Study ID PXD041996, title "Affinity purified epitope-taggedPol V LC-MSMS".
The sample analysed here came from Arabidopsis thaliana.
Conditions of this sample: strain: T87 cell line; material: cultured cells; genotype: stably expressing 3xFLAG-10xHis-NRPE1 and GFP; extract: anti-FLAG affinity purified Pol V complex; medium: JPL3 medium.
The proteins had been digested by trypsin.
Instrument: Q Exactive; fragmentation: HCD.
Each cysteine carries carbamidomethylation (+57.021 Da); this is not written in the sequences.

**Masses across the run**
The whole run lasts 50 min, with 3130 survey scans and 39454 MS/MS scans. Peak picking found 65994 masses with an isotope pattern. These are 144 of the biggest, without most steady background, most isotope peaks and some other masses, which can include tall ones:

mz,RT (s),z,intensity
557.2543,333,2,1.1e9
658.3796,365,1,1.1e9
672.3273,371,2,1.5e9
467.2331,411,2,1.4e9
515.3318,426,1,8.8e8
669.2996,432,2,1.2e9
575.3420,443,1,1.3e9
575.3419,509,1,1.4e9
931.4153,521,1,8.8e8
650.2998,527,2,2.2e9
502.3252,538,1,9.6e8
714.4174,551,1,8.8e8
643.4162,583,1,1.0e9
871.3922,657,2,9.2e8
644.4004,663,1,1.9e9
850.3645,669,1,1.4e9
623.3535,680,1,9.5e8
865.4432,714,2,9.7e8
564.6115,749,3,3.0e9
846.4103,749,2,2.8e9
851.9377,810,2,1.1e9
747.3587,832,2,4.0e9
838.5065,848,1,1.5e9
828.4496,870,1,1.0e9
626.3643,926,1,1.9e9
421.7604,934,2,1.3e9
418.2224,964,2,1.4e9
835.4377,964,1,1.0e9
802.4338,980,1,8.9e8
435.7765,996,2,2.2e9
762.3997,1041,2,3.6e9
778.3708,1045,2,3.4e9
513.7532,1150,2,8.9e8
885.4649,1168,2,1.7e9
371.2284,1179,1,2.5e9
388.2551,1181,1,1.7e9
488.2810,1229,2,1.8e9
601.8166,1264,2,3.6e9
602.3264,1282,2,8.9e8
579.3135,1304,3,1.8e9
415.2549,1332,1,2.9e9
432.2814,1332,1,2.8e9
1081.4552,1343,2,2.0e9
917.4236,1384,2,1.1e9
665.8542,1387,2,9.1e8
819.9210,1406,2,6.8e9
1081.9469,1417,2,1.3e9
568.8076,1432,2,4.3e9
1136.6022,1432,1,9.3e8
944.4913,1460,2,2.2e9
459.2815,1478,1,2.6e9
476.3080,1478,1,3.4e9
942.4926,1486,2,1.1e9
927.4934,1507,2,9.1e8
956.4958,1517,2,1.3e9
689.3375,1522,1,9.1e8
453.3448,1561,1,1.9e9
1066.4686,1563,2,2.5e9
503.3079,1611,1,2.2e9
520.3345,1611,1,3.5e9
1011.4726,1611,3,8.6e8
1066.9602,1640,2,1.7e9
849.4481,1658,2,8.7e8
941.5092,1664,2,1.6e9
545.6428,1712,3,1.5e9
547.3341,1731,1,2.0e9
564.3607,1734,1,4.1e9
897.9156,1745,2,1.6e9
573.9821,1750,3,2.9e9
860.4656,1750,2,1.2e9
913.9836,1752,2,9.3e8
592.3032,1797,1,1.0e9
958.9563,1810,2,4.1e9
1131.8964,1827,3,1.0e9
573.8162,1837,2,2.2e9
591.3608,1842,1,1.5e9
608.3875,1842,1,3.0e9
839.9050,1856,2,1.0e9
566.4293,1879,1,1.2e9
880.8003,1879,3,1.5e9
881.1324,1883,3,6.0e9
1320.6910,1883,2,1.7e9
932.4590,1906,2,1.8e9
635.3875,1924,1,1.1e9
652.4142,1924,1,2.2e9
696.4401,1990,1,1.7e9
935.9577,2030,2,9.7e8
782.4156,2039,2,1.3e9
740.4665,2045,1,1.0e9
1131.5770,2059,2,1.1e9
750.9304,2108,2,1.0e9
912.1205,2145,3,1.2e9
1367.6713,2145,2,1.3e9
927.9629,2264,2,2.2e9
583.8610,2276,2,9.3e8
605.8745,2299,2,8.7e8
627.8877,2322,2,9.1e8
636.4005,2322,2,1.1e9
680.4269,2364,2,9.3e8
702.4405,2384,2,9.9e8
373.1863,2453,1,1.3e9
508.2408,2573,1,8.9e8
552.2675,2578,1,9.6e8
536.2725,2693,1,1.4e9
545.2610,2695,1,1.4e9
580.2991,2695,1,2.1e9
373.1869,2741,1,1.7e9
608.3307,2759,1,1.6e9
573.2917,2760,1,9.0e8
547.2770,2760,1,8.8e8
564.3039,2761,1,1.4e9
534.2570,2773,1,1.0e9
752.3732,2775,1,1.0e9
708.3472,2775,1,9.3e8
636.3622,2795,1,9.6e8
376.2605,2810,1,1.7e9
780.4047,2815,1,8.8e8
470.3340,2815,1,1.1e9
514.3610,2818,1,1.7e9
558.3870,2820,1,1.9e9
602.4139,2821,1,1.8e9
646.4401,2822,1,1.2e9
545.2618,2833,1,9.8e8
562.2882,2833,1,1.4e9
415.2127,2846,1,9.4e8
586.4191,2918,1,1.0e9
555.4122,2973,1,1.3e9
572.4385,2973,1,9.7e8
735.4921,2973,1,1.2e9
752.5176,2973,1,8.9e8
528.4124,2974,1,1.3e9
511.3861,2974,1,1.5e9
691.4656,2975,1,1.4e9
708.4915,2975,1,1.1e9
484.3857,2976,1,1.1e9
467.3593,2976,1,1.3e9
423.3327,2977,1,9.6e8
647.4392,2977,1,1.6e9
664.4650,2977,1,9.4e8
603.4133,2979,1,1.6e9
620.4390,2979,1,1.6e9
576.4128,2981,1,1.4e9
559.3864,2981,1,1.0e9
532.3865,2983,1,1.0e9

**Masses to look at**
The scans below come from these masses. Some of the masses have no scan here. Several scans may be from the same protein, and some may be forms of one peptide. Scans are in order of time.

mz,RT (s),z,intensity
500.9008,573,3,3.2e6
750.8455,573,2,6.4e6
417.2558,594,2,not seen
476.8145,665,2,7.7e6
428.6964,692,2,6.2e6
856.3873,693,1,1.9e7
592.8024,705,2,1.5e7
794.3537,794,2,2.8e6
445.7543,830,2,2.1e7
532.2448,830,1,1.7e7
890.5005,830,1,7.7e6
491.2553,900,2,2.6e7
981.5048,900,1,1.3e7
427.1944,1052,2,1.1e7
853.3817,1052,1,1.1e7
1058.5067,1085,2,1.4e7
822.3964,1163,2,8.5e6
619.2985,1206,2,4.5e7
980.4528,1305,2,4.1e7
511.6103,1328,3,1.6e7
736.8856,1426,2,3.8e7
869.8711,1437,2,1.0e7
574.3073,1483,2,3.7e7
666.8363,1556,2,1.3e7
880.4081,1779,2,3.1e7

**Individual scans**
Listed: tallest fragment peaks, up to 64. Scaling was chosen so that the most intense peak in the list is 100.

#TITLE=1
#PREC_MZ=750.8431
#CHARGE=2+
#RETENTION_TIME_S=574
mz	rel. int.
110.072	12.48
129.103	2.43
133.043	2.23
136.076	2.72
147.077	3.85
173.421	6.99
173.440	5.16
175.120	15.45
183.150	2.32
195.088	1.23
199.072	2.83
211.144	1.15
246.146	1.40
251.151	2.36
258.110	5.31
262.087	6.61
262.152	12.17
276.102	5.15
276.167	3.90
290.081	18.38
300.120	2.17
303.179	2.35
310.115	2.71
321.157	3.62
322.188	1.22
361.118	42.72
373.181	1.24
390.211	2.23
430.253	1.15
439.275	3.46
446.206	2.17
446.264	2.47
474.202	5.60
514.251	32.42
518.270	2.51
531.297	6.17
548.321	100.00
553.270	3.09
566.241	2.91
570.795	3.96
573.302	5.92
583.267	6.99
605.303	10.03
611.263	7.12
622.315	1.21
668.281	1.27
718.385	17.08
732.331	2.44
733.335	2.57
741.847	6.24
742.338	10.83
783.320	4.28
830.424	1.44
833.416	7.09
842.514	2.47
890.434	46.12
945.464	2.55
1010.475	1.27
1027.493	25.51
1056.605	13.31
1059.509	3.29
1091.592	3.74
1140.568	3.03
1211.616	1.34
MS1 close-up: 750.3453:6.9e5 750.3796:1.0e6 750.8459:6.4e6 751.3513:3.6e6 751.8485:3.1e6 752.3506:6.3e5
Top hit: CEALHGDISQSQR - 90%
Protein: DEAD-box ATP-dependent RNA helicase 53, mitochondrial (RH53, Q9LUW5)
Labelled peaks:
175.12 → y1
303.18 → y2
390.21 → y3
518.27 → y4
605.30 → y5
718.39 → y6
833.42 → y7
890.43 → y8
1027.49 → y9
514.25 → y9^2
1140.57 → y10
570.80 → y10^2
1211.62 → y11
290.08 → b2
361.12 → b3
474.20 → b4
611.26 → b5
668.28 → b6
373.18 → y3-NH3
1010.48 → y9-NH3
133.04 → a1
262.09 → a2
446.21 → a4
583.27 → a5
741.85 → p-H2O^2
742.34 → p-NH3^2
195.09 → internal HG
251.15 → internal LH
310.12 → internal HGD
322.19 → internal ALH
110.07 → imm H

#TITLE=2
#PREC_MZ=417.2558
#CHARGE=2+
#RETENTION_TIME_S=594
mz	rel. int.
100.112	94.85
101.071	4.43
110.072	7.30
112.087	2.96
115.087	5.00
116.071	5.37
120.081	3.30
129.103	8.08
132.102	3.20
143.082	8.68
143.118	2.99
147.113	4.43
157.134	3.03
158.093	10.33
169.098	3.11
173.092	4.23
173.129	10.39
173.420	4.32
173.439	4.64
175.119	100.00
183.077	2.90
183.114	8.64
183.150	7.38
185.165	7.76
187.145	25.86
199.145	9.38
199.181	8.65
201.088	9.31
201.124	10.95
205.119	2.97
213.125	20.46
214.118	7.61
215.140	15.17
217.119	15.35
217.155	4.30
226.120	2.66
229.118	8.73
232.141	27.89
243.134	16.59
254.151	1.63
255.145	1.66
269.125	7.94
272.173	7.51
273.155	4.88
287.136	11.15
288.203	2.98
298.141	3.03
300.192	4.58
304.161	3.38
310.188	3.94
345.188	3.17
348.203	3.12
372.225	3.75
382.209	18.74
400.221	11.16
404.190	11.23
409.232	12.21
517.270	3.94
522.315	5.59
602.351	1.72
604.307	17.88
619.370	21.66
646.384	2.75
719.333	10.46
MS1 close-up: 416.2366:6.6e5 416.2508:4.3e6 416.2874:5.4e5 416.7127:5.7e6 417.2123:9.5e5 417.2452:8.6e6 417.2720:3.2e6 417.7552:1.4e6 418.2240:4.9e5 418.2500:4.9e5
Top hit: TIPIHPR - 85%
Protein: Inorganic pyrophosphatase 1 (PS2, Q67YC0)
Labelled peaks:
175.12 → y1
272.17 → y2
409.23 → y3
522.32 → y4
619.37 → y5
310.19 → y5^2
215.14 → b2
158.09 → y1-NH3
255.15 → y2-NH3
187.15 → a2
348.20 → internal PIH
110.07 → imm H
112.09 → imm R-NH3

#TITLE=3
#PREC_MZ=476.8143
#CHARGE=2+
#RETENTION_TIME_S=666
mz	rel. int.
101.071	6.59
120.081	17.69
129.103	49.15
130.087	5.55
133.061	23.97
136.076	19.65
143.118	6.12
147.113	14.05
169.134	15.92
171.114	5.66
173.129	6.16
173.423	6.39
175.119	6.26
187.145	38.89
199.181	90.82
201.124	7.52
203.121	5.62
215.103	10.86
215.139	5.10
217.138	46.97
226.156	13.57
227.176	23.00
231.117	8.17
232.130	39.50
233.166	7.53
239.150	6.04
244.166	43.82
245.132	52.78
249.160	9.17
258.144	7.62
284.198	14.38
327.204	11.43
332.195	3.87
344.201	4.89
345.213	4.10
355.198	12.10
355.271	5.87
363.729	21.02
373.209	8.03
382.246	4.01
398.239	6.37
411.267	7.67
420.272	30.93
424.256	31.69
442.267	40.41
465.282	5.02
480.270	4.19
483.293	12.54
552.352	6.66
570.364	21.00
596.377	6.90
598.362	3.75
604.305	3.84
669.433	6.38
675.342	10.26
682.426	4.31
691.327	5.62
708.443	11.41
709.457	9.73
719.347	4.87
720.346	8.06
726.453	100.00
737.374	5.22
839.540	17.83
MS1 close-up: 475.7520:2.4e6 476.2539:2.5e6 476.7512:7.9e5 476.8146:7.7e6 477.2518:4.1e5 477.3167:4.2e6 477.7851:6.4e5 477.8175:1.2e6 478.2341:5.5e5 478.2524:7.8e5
Top hit: LLGVKPTPK - 99%
Protein: Cathepsin B-like protease 3 (CATHB3, Q94K85) (or a close relative)
Labelled peaks:
147.11 → y1
244.17 → y2
345.21 → y3
442.27 → y4
570.36 → y5
669.43 → y6
726.45 → y7
363.73 → y7^2
839.54 → y8
420.27 → y8^2
227.18 → b2
284.20 → b3
709.46 → b7
129.10 → y1-H2O
130.09 → y1-NH3
226.16 → y2-H2O
327.20 → y3-H2O
424.26 → y4-H2O
552.35 → y5-H2O
708.44 → y7-H2O
411.27 → y8-H2O^2
199.18 → a2
143.12 → internal LG-CO
171.11 → internal LG
382.25 → internal GVKP

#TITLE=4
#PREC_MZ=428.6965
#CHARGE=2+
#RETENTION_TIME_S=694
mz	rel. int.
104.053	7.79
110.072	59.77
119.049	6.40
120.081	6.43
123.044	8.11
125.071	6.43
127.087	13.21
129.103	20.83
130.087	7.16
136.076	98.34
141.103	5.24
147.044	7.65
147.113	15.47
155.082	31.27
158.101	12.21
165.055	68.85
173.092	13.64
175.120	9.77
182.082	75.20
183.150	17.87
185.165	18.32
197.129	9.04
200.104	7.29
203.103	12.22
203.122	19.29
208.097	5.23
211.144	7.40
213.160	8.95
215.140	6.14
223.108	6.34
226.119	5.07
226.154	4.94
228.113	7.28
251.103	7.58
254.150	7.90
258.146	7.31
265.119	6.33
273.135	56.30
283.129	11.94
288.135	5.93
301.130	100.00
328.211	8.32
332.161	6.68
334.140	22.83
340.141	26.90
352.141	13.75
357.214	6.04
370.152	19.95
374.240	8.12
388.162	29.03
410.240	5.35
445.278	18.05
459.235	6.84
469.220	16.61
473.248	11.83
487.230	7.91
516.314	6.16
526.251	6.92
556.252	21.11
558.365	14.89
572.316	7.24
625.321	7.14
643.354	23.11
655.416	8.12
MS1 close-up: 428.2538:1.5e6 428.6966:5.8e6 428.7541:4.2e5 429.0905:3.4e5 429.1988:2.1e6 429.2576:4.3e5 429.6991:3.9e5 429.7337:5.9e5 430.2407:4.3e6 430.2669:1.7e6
Top hit: HYSVSTY - 95%
Protein: Cathepsin B-like protease 3 (CATHB3, Q94K85)
Labelled peaks:
182.08 → y1
283.13 → y2
301.13 → b2
388.16 → b3
487.23 → b4
265.12 → y2-H2O
370.15 → b3-H2O
273.14 → a2
459.24 → a4
223.11 → internal YS-CO
251.10 → internal YS
110.07 → imm H
136.08 → imm Y

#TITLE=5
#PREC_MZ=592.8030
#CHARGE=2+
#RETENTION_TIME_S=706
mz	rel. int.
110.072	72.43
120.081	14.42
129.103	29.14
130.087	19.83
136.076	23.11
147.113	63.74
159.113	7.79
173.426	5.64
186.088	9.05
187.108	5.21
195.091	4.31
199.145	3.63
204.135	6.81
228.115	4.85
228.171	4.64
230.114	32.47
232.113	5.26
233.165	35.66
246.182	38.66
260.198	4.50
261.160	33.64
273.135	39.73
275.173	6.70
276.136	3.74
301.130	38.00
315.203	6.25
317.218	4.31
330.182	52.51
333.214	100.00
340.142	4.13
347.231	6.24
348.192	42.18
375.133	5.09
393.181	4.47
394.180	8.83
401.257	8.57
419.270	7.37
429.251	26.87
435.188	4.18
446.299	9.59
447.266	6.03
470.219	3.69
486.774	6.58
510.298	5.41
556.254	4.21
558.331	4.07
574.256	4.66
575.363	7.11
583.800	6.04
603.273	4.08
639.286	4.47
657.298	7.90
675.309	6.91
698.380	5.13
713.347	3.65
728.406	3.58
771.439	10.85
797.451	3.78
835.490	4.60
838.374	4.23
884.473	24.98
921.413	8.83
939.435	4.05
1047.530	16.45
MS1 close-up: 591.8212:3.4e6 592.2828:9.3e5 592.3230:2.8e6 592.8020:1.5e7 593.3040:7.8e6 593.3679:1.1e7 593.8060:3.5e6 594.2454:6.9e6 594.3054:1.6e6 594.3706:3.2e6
Top hit: HYSVSTYTVK - 99%
Protein: Cathepsin B-like protease 3 (CATHB3, Q94K85)
Labelled peaks:
147.11 → y1
246.18 → y2
347.23 → y3
510.30 → y4
698.38 → y6
797.45 → y7
884.47 → y8
1047.53 → y9
301.13 → b2
574.26 → b5
675.31 → b6
838.37 → b7
939.44 → b8
470.22 → b8^2
129.10 → y1-H2O
130.09 → y1-NH3
228.17 → y2-H2O
556.25 → b5-H2O
657.30 → b6-H2O
921.41 → b8-H2O
273.14 → a2
583.80 → p-H2O^2
159.11 → internal SV-CO
187.11 → internal SV
110.07 → imm H
136.08 → imm Y

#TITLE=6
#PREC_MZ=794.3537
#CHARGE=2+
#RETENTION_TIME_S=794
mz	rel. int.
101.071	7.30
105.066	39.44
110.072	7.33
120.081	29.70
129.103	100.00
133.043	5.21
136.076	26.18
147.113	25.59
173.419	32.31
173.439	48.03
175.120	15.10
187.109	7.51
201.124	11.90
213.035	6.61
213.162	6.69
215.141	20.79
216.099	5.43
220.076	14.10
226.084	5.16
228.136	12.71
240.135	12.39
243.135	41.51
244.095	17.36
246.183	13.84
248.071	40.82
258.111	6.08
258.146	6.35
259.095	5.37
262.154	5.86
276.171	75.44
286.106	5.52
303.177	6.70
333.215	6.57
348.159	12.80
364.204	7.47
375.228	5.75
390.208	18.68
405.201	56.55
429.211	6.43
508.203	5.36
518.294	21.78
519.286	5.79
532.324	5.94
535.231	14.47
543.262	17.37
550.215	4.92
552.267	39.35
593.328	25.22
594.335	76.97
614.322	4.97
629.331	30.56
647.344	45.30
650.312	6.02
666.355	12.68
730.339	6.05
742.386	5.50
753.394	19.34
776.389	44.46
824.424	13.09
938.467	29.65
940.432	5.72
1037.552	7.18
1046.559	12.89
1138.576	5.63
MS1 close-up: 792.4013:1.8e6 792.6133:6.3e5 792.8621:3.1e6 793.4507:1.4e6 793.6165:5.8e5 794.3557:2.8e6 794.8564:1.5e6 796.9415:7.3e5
Top hit: SCSDTVNASYQEVK - 99%
Protein: Protein WVD2-like 2 (WDL2, Q9ASW8)
Labelled peaks:
147.11 → y1
246.18 → y2
375.23 → y3
666.36 → y5
753.39 → y6
824.42 → y7
938.47 → y8
1037.55 → y9
1138.58 → y10
248.07 → b2
129.10 → y1-H2O
220.08 → a2
101.07 → imm Q
133.04 → imm C(cam)
136.08 → imm Y

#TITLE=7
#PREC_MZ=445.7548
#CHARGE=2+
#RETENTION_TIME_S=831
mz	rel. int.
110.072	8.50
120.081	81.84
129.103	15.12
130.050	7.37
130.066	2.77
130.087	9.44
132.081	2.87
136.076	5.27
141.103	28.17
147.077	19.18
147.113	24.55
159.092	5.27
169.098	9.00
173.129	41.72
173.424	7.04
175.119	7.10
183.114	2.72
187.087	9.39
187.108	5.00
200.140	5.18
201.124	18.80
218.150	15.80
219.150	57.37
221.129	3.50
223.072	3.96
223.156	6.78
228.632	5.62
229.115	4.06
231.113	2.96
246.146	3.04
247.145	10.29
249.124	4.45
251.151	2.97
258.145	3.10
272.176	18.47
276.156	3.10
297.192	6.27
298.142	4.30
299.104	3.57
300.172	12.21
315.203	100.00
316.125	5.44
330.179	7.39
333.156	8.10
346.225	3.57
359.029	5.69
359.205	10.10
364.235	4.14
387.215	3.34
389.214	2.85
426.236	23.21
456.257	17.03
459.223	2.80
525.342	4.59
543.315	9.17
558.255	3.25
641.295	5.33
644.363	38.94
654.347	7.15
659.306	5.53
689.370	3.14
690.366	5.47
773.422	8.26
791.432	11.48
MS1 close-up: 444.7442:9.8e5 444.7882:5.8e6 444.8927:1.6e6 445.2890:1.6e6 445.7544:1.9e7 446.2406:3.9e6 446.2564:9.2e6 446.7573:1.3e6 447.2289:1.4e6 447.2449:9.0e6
Top hit: VFTVEPAK - 99%
Protein: Phenylcoumaran benzylic ether reductase 1 (PCBER1, Q9T030)
Labelled peaks:
147.11 → y1
218.15 → y2
315.20 → y3
543.32 → y5
644.36 → y6
791.43 → y7
247.15 → b2
129.10 → y1-H2O
130.09 → y1-NH3
200.14 → y2-H2O
201.12 → y2-NH3
297.19 → y3-H2O
426.24 → y4-H2O
773.42 → y7-H2O
387.22 → y7-H2O^2
330.18 → b3-H2O
219.15 → a2
141.10 → internal PA-CO
169.10 → internal PA
221.13 → internal FT-CO
231.11 → internal FT-H2O
249.12 → internal FT
298.14 → internal EPA
120.08 → imm F

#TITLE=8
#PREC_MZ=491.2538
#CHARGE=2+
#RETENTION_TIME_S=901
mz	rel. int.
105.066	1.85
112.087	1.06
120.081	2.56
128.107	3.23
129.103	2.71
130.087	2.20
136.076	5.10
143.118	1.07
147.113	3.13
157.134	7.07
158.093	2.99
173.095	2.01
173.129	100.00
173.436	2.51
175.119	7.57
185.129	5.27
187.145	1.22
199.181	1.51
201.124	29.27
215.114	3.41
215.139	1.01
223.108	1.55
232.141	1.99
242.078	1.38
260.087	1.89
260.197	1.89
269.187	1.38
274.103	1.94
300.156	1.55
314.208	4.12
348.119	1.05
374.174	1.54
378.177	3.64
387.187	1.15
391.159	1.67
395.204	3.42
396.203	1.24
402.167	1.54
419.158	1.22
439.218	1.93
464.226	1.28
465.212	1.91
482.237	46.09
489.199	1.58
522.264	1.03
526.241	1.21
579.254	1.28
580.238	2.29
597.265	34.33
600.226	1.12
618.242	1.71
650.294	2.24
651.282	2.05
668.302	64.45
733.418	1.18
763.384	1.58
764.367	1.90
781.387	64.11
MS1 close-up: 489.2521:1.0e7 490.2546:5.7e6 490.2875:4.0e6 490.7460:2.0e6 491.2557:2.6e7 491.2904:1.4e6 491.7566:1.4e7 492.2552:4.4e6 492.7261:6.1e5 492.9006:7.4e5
Top hit: SIIADSYGR - 99%
Protein: DEAD-box ATP-dependent RNA helicase 53, mitochondrial (RH53, Q9LUW5)
Labelled peaks:
175.12 → y1
232.14 → y2
395.20 → y3
482.24 → y4
597.27 → y5
668.30 → y6
781.39 → y7
201.12 → b2
314.21 → b3
158.09 → y1-NH3
215.11 → y2-NH3
378.18 → y3-NH3
464.23 → y4-H2O
465.21 → y4-NH3
579.25 → y5-H2O
580.24 → y5-NH3
650.29 → y6-H2O
651.28 → y6-NH3
173.13 → a2
157.13 → internal IA-CO
185.13 → internal IA
274.10 → internal ADS
300.16 → internal IAD
387.19 → internal IADS
112.09 → imm R-NH3
136.08 → imm Y

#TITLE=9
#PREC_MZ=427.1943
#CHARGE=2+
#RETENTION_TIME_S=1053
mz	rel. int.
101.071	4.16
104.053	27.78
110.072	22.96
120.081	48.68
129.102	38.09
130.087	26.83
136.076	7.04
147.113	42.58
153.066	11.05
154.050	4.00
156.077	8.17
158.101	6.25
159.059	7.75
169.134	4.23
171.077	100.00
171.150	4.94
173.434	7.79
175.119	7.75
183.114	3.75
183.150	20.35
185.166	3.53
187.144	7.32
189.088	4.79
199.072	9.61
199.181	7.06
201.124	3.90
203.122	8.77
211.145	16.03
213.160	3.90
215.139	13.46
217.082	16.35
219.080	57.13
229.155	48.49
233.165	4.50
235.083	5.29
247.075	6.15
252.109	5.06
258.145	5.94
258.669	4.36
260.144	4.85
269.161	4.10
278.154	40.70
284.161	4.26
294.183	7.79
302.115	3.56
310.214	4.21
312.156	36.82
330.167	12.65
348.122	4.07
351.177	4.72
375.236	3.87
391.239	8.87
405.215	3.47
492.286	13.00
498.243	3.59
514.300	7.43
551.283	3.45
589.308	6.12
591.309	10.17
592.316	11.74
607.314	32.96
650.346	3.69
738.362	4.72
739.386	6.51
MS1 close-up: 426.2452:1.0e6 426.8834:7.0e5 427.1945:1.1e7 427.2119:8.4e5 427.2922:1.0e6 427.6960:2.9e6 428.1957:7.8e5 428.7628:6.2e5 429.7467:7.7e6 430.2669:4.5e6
Top hit: DMDTLMK - 99%
Protein: 3-dehydroquinate synthase, chloroplastic (DHQS, Q8VYV7)
Labelled peaks:
147.11 → y1
278.15 → y2
391.24 → y3
492.29 → y4
607.31 → y5
247.08 → b2
129.10 → y1-H2O
130.09 → y1-NH3
260.14 → y2-H2O
589.31 → y5-H2O
219.08 → a2
312.16 → internal DTL-H2O
330.17 → internal DTL
348.12 → internal MDT
104.05 → imm M

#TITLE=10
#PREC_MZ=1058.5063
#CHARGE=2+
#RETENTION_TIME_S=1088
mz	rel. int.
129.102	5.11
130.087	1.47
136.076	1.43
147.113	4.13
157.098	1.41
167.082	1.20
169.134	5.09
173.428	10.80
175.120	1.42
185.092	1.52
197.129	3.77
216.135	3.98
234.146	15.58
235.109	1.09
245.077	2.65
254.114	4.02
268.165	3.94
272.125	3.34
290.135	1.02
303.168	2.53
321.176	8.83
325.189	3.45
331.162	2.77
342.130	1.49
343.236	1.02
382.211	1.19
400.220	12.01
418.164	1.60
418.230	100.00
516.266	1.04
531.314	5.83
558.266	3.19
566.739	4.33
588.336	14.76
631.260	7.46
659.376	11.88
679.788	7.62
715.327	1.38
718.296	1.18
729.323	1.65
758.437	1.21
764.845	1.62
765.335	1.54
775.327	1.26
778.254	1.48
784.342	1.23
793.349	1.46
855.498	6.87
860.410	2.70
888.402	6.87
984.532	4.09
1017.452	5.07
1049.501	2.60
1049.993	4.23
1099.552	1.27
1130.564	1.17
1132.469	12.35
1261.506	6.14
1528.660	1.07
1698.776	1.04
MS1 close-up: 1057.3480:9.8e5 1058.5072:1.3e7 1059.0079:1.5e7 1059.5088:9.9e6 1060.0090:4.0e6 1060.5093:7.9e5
Top hit: RGTNECGIEDEPVAGLPSSK - 99%
Protein: Cathepsin B-like protease 3 (CATHB3, Q94K85)
Labelled peaks:
147.11 → y1
234.15 → y2
321.18 → y3
418.23 → y4
531.31 → y5
588.34 → y6
659.38 → y7
758.44 → y8
855.50 → y9
984.53 → y10
1099.55 → y11
558.27 → b5
718.30 → b6
775.33 → b7
888.40 → b8
1017.45 → b9
1132.47 → b10
566.74 → b10^2
1261.51 → b11
631.26 → b11^2
679.79 → b12^2
729.32 → b13^2
1528.66 → b14
764.85 → b14^2
793.35 → b15^2
1698.78 → b16
129.10 → y1-H2O
130.09 → y1-NH3
216.14 → y2-H2O
303.17 → y3-H2O
400.22 → y4-H2O
784.34 → b15-H2O^2
860.41 → a8
1049.50 → p-H2O^2
1049.99 → p-NH3^2
157.10 → internal PS-CO
167.08 → internal PS-H2O
169.13 → internal PV-CO
185.09 → internal PS
197.13 → internal PV
245.08 → internal ED
254.11 → internal PSS-H2O
268.17 → internal PVA
272.13 → internal PSS
325.19 → internal PVAG
342.13 → internal DEP

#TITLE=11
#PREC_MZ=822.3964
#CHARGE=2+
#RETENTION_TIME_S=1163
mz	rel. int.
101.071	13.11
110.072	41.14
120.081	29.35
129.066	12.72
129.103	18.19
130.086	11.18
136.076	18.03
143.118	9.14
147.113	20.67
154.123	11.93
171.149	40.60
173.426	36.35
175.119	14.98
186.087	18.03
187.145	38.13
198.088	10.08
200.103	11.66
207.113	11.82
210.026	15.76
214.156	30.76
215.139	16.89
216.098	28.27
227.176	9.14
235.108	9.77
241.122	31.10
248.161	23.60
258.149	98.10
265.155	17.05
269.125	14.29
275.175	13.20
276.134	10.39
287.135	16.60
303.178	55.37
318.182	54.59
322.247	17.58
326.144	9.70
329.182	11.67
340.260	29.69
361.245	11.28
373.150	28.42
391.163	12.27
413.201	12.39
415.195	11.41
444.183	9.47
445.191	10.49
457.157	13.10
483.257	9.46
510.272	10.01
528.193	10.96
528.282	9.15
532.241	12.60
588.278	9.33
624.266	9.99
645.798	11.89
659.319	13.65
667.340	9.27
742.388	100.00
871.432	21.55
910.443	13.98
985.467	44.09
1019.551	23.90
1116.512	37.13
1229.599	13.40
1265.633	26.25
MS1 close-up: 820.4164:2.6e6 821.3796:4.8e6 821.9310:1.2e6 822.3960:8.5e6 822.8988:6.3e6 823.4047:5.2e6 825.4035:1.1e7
Top hit: AGASQLMNEPLNDQR - 99%
Protein: 3-dehydroquinate synthase, chloroplastic (DHQS, Q8VYV7)
Labelled peaks:
175.12 → y1
303.18 → y2
742.39 → y6
871.43 → y7
985.47 → y8
1116.51 → y9
1229.60 → y10
129.07 → b2
200.10 → b3
287.14 → b4
415.20 → b5
528.28 → b6
659.32 → b7
269.13 → b4-H2O
510.27 → b6-H2O
101.07 → a2
198.09 → internal GAS-H2O
216.10 → internal GAS
329.18 → internal SQL

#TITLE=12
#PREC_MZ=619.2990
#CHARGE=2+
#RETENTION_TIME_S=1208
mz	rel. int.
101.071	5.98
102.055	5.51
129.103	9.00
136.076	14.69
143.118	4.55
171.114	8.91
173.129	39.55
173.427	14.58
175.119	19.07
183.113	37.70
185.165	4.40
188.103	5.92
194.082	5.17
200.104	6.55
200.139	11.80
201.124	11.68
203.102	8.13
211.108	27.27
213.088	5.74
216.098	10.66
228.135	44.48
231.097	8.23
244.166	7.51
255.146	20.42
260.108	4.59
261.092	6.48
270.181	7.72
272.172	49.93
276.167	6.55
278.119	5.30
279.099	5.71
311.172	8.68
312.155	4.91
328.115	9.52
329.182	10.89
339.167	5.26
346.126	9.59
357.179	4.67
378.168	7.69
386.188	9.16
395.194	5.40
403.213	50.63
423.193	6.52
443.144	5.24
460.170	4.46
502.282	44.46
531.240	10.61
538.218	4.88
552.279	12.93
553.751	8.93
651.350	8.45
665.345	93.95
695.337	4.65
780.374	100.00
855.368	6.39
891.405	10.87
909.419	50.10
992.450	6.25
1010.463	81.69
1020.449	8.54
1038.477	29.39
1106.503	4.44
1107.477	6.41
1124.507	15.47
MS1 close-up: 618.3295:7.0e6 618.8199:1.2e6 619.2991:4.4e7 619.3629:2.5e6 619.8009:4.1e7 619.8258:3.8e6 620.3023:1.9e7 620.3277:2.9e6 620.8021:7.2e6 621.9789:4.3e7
Top hit: LNTEDYVMPR - 99%
Protein: Inorganic pyrophosphatase 1 (PS2, Q67YC0)
Labelled peaks:
175.12 → y1
272.17 → y2
403.21 → y3
502.28 → y4
665.35 → y5
780.37 → y6
909.42 → y7
1010.46 → y8
1124.51 → y9
228.14 → b2
329.18 → b3
255.15 → y2-NH3
386.19 → y3-NH3
891.41 → y7-H2O
992.45 → y8-H2O
1106.50 → y9-H2O
1107.48 → y9-NH3
553.75 → y9-H2O^2
211.11 → b2-NH3
311.17 → b3-H2O
312.16 → b3-NH3
200.14 → a2
188.10 → internal NT-CO
203.10 → internal TE-CO
213.09 → internal TE-H2O
216.10 → internal NT
231.10 → internal TE
279.10 → internal DY
328.12 → internal TED-H2O
346.13 → internal TED
378.17 → internal DYV
460.17 → internal NTED
102.06 → imm E
136.08 → imm Y

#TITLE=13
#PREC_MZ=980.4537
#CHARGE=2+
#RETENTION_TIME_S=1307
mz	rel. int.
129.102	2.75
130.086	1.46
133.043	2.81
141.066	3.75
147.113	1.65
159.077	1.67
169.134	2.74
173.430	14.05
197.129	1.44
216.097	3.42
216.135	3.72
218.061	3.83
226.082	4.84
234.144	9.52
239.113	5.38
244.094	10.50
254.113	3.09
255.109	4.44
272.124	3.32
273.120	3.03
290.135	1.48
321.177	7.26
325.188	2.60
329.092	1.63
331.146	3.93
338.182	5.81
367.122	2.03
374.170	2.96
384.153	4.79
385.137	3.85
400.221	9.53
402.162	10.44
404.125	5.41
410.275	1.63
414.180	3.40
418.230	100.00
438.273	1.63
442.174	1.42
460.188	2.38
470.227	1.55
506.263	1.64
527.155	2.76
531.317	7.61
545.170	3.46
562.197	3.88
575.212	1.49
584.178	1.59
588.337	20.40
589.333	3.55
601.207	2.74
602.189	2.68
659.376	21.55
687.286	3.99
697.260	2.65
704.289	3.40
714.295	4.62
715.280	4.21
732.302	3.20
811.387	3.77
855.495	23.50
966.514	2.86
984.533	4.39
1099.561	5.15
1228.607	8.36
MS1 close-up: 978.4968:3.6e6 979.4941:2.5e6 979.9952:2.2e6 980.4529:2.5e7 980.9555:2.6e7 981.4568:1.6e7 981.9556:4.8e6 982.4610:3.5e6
Relative to scan 10, the neutral mass is about 156.11 Da lighter. Shared peaks include that scan's y3, y4, y5, y6, y7, y9, y10 and y11. Shifted by that mass: scan 10's b5 to 402.16 (b4 here), b6 to 562.20 (b5 here), b8 to 732.30 (b7 here).
Top hit: GTNECGIEDEPVAGLPSSK - 99%
Protein: Cathepsin B-like protease 3 (CATHB3, Q94K85)
Labelled peaks:
147.11 → y1
234.14 → y2
321.18 → y3
418.23 → y4
531.32 → y5
588.34 → y6
659.38 → y7
855.50 → y9
984.53 → y10
1099.56 → y11
1228.61 → y12
159.08 → b2
273.12 → b3
402.16 → b4
562.20 → b5
732.30 → b7
129.10 → y1-H2O
130.09 → y1-NH3
216.14 → y2-H2O
400.22 → y4-H2O
966.51 → y10-H2O
141.07 → b2-H2O
255.11 → b3-H2O
384.15 → b4-H2O
385.14 → b4-NH3
545.17 → b5-NH3
601.21 → b6-H2O
602.19 → b6-NH3
714.30 → b7-H2O
715.28 → b7-NH3
374.17 → a4
169.13 → internal PV-CO
197.13 → internal PV
216.10 → internal TN
218.06 → internal CG
226.08 → internal NE-H2O
244.09 → internal NE
254.11 → internal PSS-H2O
272.12 → internal PSS
325.19 → internal PVAG
331.15 → internal CGI
404.13 → internal NEC
438.27 → internal PVAGL
460.19 → internal ECGI
133.04 → imm C(cam)

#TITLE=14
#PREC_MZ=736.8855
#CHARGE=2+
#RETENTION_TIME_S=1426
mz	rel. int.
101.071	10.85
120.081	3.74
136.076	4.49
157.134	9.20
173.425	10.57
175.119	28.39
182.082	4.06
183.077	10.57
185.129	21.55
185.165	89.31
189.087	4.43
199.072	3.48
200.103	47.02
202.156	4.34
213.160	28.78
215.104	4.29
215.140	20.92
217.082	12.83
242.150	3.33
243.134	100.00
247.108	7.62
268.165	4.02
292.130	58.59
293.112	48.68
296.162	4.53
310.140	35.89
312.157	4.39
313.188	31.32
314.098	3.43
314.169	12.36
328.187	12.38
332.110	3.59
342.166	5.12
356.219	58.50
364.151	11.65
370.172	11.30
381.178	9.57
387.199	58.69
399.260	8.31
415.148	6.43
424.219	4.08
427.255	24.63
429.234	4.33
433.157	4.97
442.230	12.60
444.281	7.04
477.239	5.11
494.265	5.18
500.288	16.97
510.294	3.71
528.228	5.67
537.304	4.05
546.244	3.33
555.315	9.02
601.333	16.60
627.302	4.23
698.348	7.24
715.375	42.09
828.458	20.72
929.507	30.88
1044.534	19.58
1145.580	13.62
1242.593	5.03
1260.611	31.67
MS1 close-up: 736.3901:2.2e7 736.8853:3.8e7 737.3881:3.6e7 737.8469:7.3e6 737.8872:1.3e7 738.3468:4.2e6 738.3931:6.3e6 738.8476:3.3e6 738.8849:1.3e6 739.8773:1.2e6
Top hit: LVDTDTLNTLPDR - 99%
Protein: 3-dehydroquinate synthase, chloroplastic (DHQS, Q8VYV7)
Labelled peaks:
175.12 → y1
387.20 → y3
500.29 → y4
601.33 → y5
715.38 → y6
828.46 → y7
929.51 → y8
1044.53 → y9
1145.58 → y10
1260.61 → y11
213.16 → b2
328.19 → b3
429.23 → b4
370.17 → y3-NH3
698.35 → y6-NH3
1242.59 → y11-H2O
627.30 → b6-H2O
185.17 → a2
314.10 → internal DTD-H2O
332.11 → internal DTD
433.16 → internal DTDT

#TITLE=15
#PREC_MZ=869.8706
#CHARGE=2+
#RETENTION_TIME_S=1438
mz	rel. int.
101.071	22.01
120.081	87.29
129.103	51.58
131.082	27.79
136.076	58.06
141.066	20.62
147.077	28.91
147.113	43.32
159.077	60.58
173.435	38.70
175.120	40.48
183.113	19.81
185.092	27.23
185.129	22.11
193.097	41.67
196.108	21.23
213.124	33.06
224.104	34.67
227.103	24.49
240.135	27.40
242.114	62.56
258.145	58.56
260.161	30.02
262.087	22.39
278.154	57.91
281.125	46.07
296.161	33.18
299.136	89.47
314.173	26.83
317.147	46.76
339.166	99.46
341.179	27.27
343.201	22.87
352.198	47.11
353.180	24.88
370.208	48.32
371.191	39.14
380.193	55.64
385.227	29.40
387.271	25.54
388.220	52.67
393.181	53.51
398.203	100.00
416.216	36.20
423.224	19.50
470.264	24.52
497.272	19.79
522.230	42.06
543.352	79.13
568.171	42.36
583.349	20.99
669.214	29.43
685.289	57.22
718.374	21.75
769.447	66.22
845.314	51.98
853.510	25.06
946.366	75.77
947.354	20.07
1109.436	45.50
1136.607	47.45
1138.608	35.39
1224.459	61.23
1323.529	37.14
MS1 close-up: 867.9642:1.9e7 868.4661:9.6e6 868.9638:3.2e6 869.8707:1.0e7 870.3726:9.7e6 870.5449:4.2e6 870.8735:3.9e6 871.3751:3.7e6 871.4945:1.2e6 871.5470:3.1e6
Top hit: GTTGVVDYTCYEDMK - 99%
Protein: Serine/arginine-rich-splicing factor SR34 (SR34, O22315)
Labelled peaks:
147.11 → y1
278.15 → y2
393.18 → y3
522.23 → y4
685.29 → y5
845.31 → y6
946.37 → y7
1109.44 → y8
1224.46 → y9
1323.53 → y10
159.08 → b2
317.15 → b4
416.22 → b5
129.10 → y1-H2O
141.07 → b2-H2O
242.11 → b3-H2O
299.14 → b4-H2O
398.20 → b5-H2O
497.27 → b6-H2O
131.08 → a2
388.22 → a5
240.14 → internal TGV-H2O
258.15 → internal TGV
314.17 → internal VVD
371.19 → internal GVVD
568.17 → internal CYED
136.08 → imm Y

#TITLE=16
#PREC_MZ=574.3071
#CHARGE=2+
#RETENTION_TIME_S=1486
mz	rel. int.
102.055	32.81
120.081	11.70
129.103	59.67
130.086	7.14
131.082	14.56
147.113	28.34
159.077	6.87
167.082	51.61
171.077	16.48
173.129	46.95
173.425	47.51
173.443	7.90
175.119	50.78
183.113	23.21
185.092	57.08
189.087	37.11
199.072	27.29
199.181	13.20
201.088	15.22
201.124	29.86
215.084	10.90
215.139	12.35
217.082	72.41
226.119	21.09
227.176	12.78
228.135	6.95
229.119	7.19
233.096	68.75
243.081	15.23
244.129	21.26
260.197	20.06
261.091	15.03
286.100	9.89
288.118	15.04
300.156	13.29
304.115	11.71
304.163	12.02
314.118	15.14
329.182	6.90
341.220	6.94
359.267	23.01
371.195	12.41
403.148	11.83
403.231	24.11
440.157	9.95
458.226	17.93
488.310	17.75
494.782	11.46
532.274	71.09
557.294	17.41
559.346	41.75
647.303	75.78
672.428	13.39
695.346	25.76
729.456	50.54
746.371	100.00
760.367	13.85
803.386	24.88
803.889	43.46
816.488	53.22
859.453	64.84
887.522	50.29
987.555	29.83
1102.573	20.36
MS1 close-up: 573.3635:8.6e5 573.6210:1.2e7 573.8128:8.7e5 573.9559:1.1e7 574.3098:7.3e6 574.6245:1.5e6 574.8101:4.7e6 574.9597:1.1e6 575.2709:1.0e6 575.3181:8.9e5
Top hit: EMASGLAEVIK - 99%
Protein: 3-dehydroquinate synthase, chloroplastic (DHQS, Q8VYV7)
Labelled peaks:
147.11 → y1
260.20 → y2
359.27 → y3
488.31 → y4
559.35 → y5
672.43 → y6
729.46 → y7
816.49 → y8
887.52 → y9
261.09 → b2
129.10 → y1-H2O
130.09 → y1-NH3
243.08 → b2-H2O
314.12 → b3-H2O
102.06 → a1
233.10 → a2
300.16 → internal AEV
329.18 → internal ASGL
371.20 → internal GLAE

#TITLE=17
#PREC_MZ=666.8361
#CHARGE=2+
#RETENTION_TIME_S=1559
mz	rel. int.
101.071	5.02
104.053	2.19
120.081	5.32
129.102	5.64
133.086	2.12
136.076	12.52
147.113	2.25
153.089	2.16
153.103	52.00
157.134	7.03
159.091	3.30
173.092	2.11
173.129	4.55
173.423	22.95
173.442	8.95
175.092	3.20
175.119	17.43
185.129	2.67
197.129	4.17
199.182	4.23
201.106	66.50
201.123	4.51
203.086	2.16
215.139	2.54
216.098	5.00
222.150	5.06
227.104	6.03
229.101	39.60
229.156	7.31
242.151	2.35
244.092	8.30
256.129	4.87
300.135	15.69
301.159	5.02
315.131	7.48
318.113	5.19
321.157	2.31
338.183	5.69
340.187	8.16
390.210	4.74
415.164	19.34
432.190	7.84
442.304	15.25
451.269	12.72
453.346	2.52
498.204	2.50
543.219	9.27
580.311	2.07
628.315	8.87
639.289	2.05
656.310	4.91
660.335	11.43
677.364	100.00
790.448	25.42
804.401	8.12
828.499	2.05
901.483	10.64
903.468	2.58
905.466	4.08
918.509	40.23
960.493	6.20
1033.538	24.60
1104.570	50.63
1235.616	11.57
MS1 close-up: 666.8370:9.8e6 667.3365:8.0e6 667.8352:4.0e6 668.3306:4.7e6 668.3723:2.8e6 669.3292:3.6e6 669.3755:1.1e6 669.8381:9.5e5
Top hit: PMADQLPEIYR - 99%
Protein: Prohibitin-1, mitochondrial (PHB1, O49460)
Labelled peaks:
175.12 → y1
338.18 → y2
451.27 → y3
580.31 → y4
677.36 → y5
790.45 → y6
918.51 → y7
1033.54 → y8
1104.57 → y9
1235.62 → y10
229.10 → b2
300.14 → b3
415.16 → b4
543.22 → b5
656.31 → b6
321.16 → y2-NH3
660.34 → y5-NH3
901.48 → y7-NH3
639.29 → b6-NH3
201.11 → a2
628.32 → a6
175.09 → internal MA-CO
203.09 → internal MA
216.10 → internal DQ-CO
227.10 → internal PE
242.15 → internal QL
244.09 → internal DQ
315.13 → internal ADQ
318.11 → internal MAD
340.19 → internal LPE
101.07 → imm Q
104.05 → imm M
136.08 → imm Y

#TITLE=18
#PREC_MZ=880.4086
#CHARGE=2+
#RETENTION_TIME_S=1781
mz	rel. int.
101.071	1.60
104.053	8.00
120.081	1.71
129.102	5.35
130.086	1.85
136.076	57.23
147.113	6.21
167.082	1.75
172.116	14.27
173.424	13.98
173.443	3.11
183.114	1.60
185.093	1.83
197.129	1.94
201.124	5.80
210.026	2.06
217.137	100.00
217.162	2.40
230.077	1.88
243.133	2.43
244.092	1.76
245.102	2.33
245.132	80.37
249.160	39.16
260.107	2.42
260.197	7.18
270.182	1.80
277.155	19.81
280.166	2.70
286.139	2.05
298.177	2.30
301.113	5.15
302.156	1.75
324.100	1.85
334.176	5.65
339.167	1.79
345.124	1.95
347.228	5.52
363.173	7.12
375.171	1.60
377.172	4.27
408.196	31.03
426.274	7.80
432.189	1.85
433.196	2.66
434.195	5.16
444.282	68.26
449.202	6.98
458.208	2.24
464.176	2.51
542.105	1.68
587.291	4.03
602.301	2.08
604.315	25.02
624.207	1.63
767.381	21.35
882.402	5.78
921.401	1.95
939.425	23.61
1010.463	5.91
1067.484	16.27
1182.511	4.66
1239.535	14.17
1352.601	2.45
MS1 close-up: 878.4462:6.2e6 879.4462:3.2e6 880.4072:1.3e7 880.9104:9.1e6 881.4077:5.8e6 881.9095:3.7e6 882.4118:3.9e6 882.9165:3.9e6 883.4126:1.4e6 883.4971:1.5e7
Top hit: MIYLGDGAGDYCPSLK - 99%
Protein: Inorganic pyrophosphatase 1 (PS2, Q67YC0)
Labelled peaks:
147.11 → y1
260.20 → y2
347.23 → y3
444.28 → y4
604.32 → y5
767.38 → y6
882.40 → y7
939.43 → y8
1010.46 → y9
1067.48 → y10
1182.51 → y11
1239.54 → y12
245.13 → b2
408.20 → b3
129.10 → y1-H2O
130.09 → y1-NH3
426.27 → y4-H2O
587.29 → y5-NH3
217.14 → a2
167.08 → internal PS-H2O
183.11 → internal SL-H2O
185.09 → internal PS
201.12 → internal SL
230.08 → internal GDG
244.09 → internal DGA
249.16 → internal IY-CO
277.16 → internal IY
280.17 → internal PSL-H2O
286.14 → internal LGD
298.18 → internal PSL
301.11 → internal GDGA
324.10 → internal YC
334.18 → internal YLG
345.12 → internal CPS
449.20 → internal YLGD
458.21 → internal CPSL
104.05 → imm M
136.08 → imm Y

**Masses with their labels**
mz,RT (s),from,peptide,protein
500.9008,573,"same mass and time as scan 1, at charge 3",CEALHGDISQSQR,RH53
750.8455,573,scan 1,CEALHGDISQSQR,RH53
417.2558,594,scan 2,TIPIHPR,PS2
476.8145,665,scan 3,LLGVKPTPK,CATHB3 (or a close relative)
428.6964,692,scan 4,HYSVSTY,CATHB3
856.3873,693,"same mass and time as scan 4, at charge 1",HYSVSTY,CATHB3
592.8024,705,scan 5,HYSVSTYTVK,CATHB3
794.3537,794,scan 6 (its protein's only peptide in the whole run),SCSDTVNASYQEVK,WDL2 (rests on one peptide)
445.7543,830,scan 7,VFTVEPAK,PCBER1
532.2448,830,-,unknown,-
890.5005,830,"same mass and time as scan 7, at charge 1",VFTVEPAK,PCBER1
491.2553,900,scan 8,SIIADSYGR,RH53
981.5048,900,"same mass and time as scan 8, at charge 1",SIIADSYGR,RH53
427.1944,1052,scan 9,DMDTLMK,DHQS
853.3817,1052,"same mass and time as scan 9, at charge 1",DMDTLMK,DHQS
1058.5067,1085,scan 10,RGTNECGIEDEPVAGLPSSK,CATHB3
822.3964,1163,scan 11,AGASQLMNEPLNDQR,DHQS
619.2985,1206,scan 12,LNTEDYVMPR,PS2
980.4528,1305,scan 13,GTNECGIEDEPVAGLPSSK,CATHB3
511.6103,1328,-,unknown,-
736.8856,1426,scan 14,LVDTDTLNTLPDR,DHQS
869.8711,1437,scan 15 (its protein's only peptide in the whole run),GTTGVVDYTCYEDMK,SR34 (rests on one peptide)
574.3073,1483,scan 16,EMASGLAEVIK,DHQS
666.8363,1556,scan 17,PMADQLPEIYR,PHB1
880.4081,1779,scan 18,MIYLGDGAGDYCPSLK,PS2

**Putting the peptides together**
- Scans 1 and 8: 2 peptides of DEAD-box ATP-dependent RNA helicase 53, mitochondrial (RH53, Q9LUW5). These scans cover residues 327-335 and 375-387 of its 616 residues.
- Scans 2, 12 and 18: 3 peptides of Inorganic pyrophosphatase 1 (PS2, Q67YC0). These scans cover residues 79-85 and 185-210 of its 295 residues.
- Scans 3, 4, 5, 10 and 13: 5 peptides of Cathepsin B-like protease 3 (CATHB3, Q94K85). These scans cover residues 78-86, 232-241 and 323-342 of its 359 residues. 1 of the peptides could also come from a close relative.
- Scans 9, 11, 14 and 16: 4 peptides of 3-dehydroquinate synthase, chloroplastic (DHQS, Q8VYV7). These scans cover residues 59-73, 156-162 and 243-266 of its 442 residues.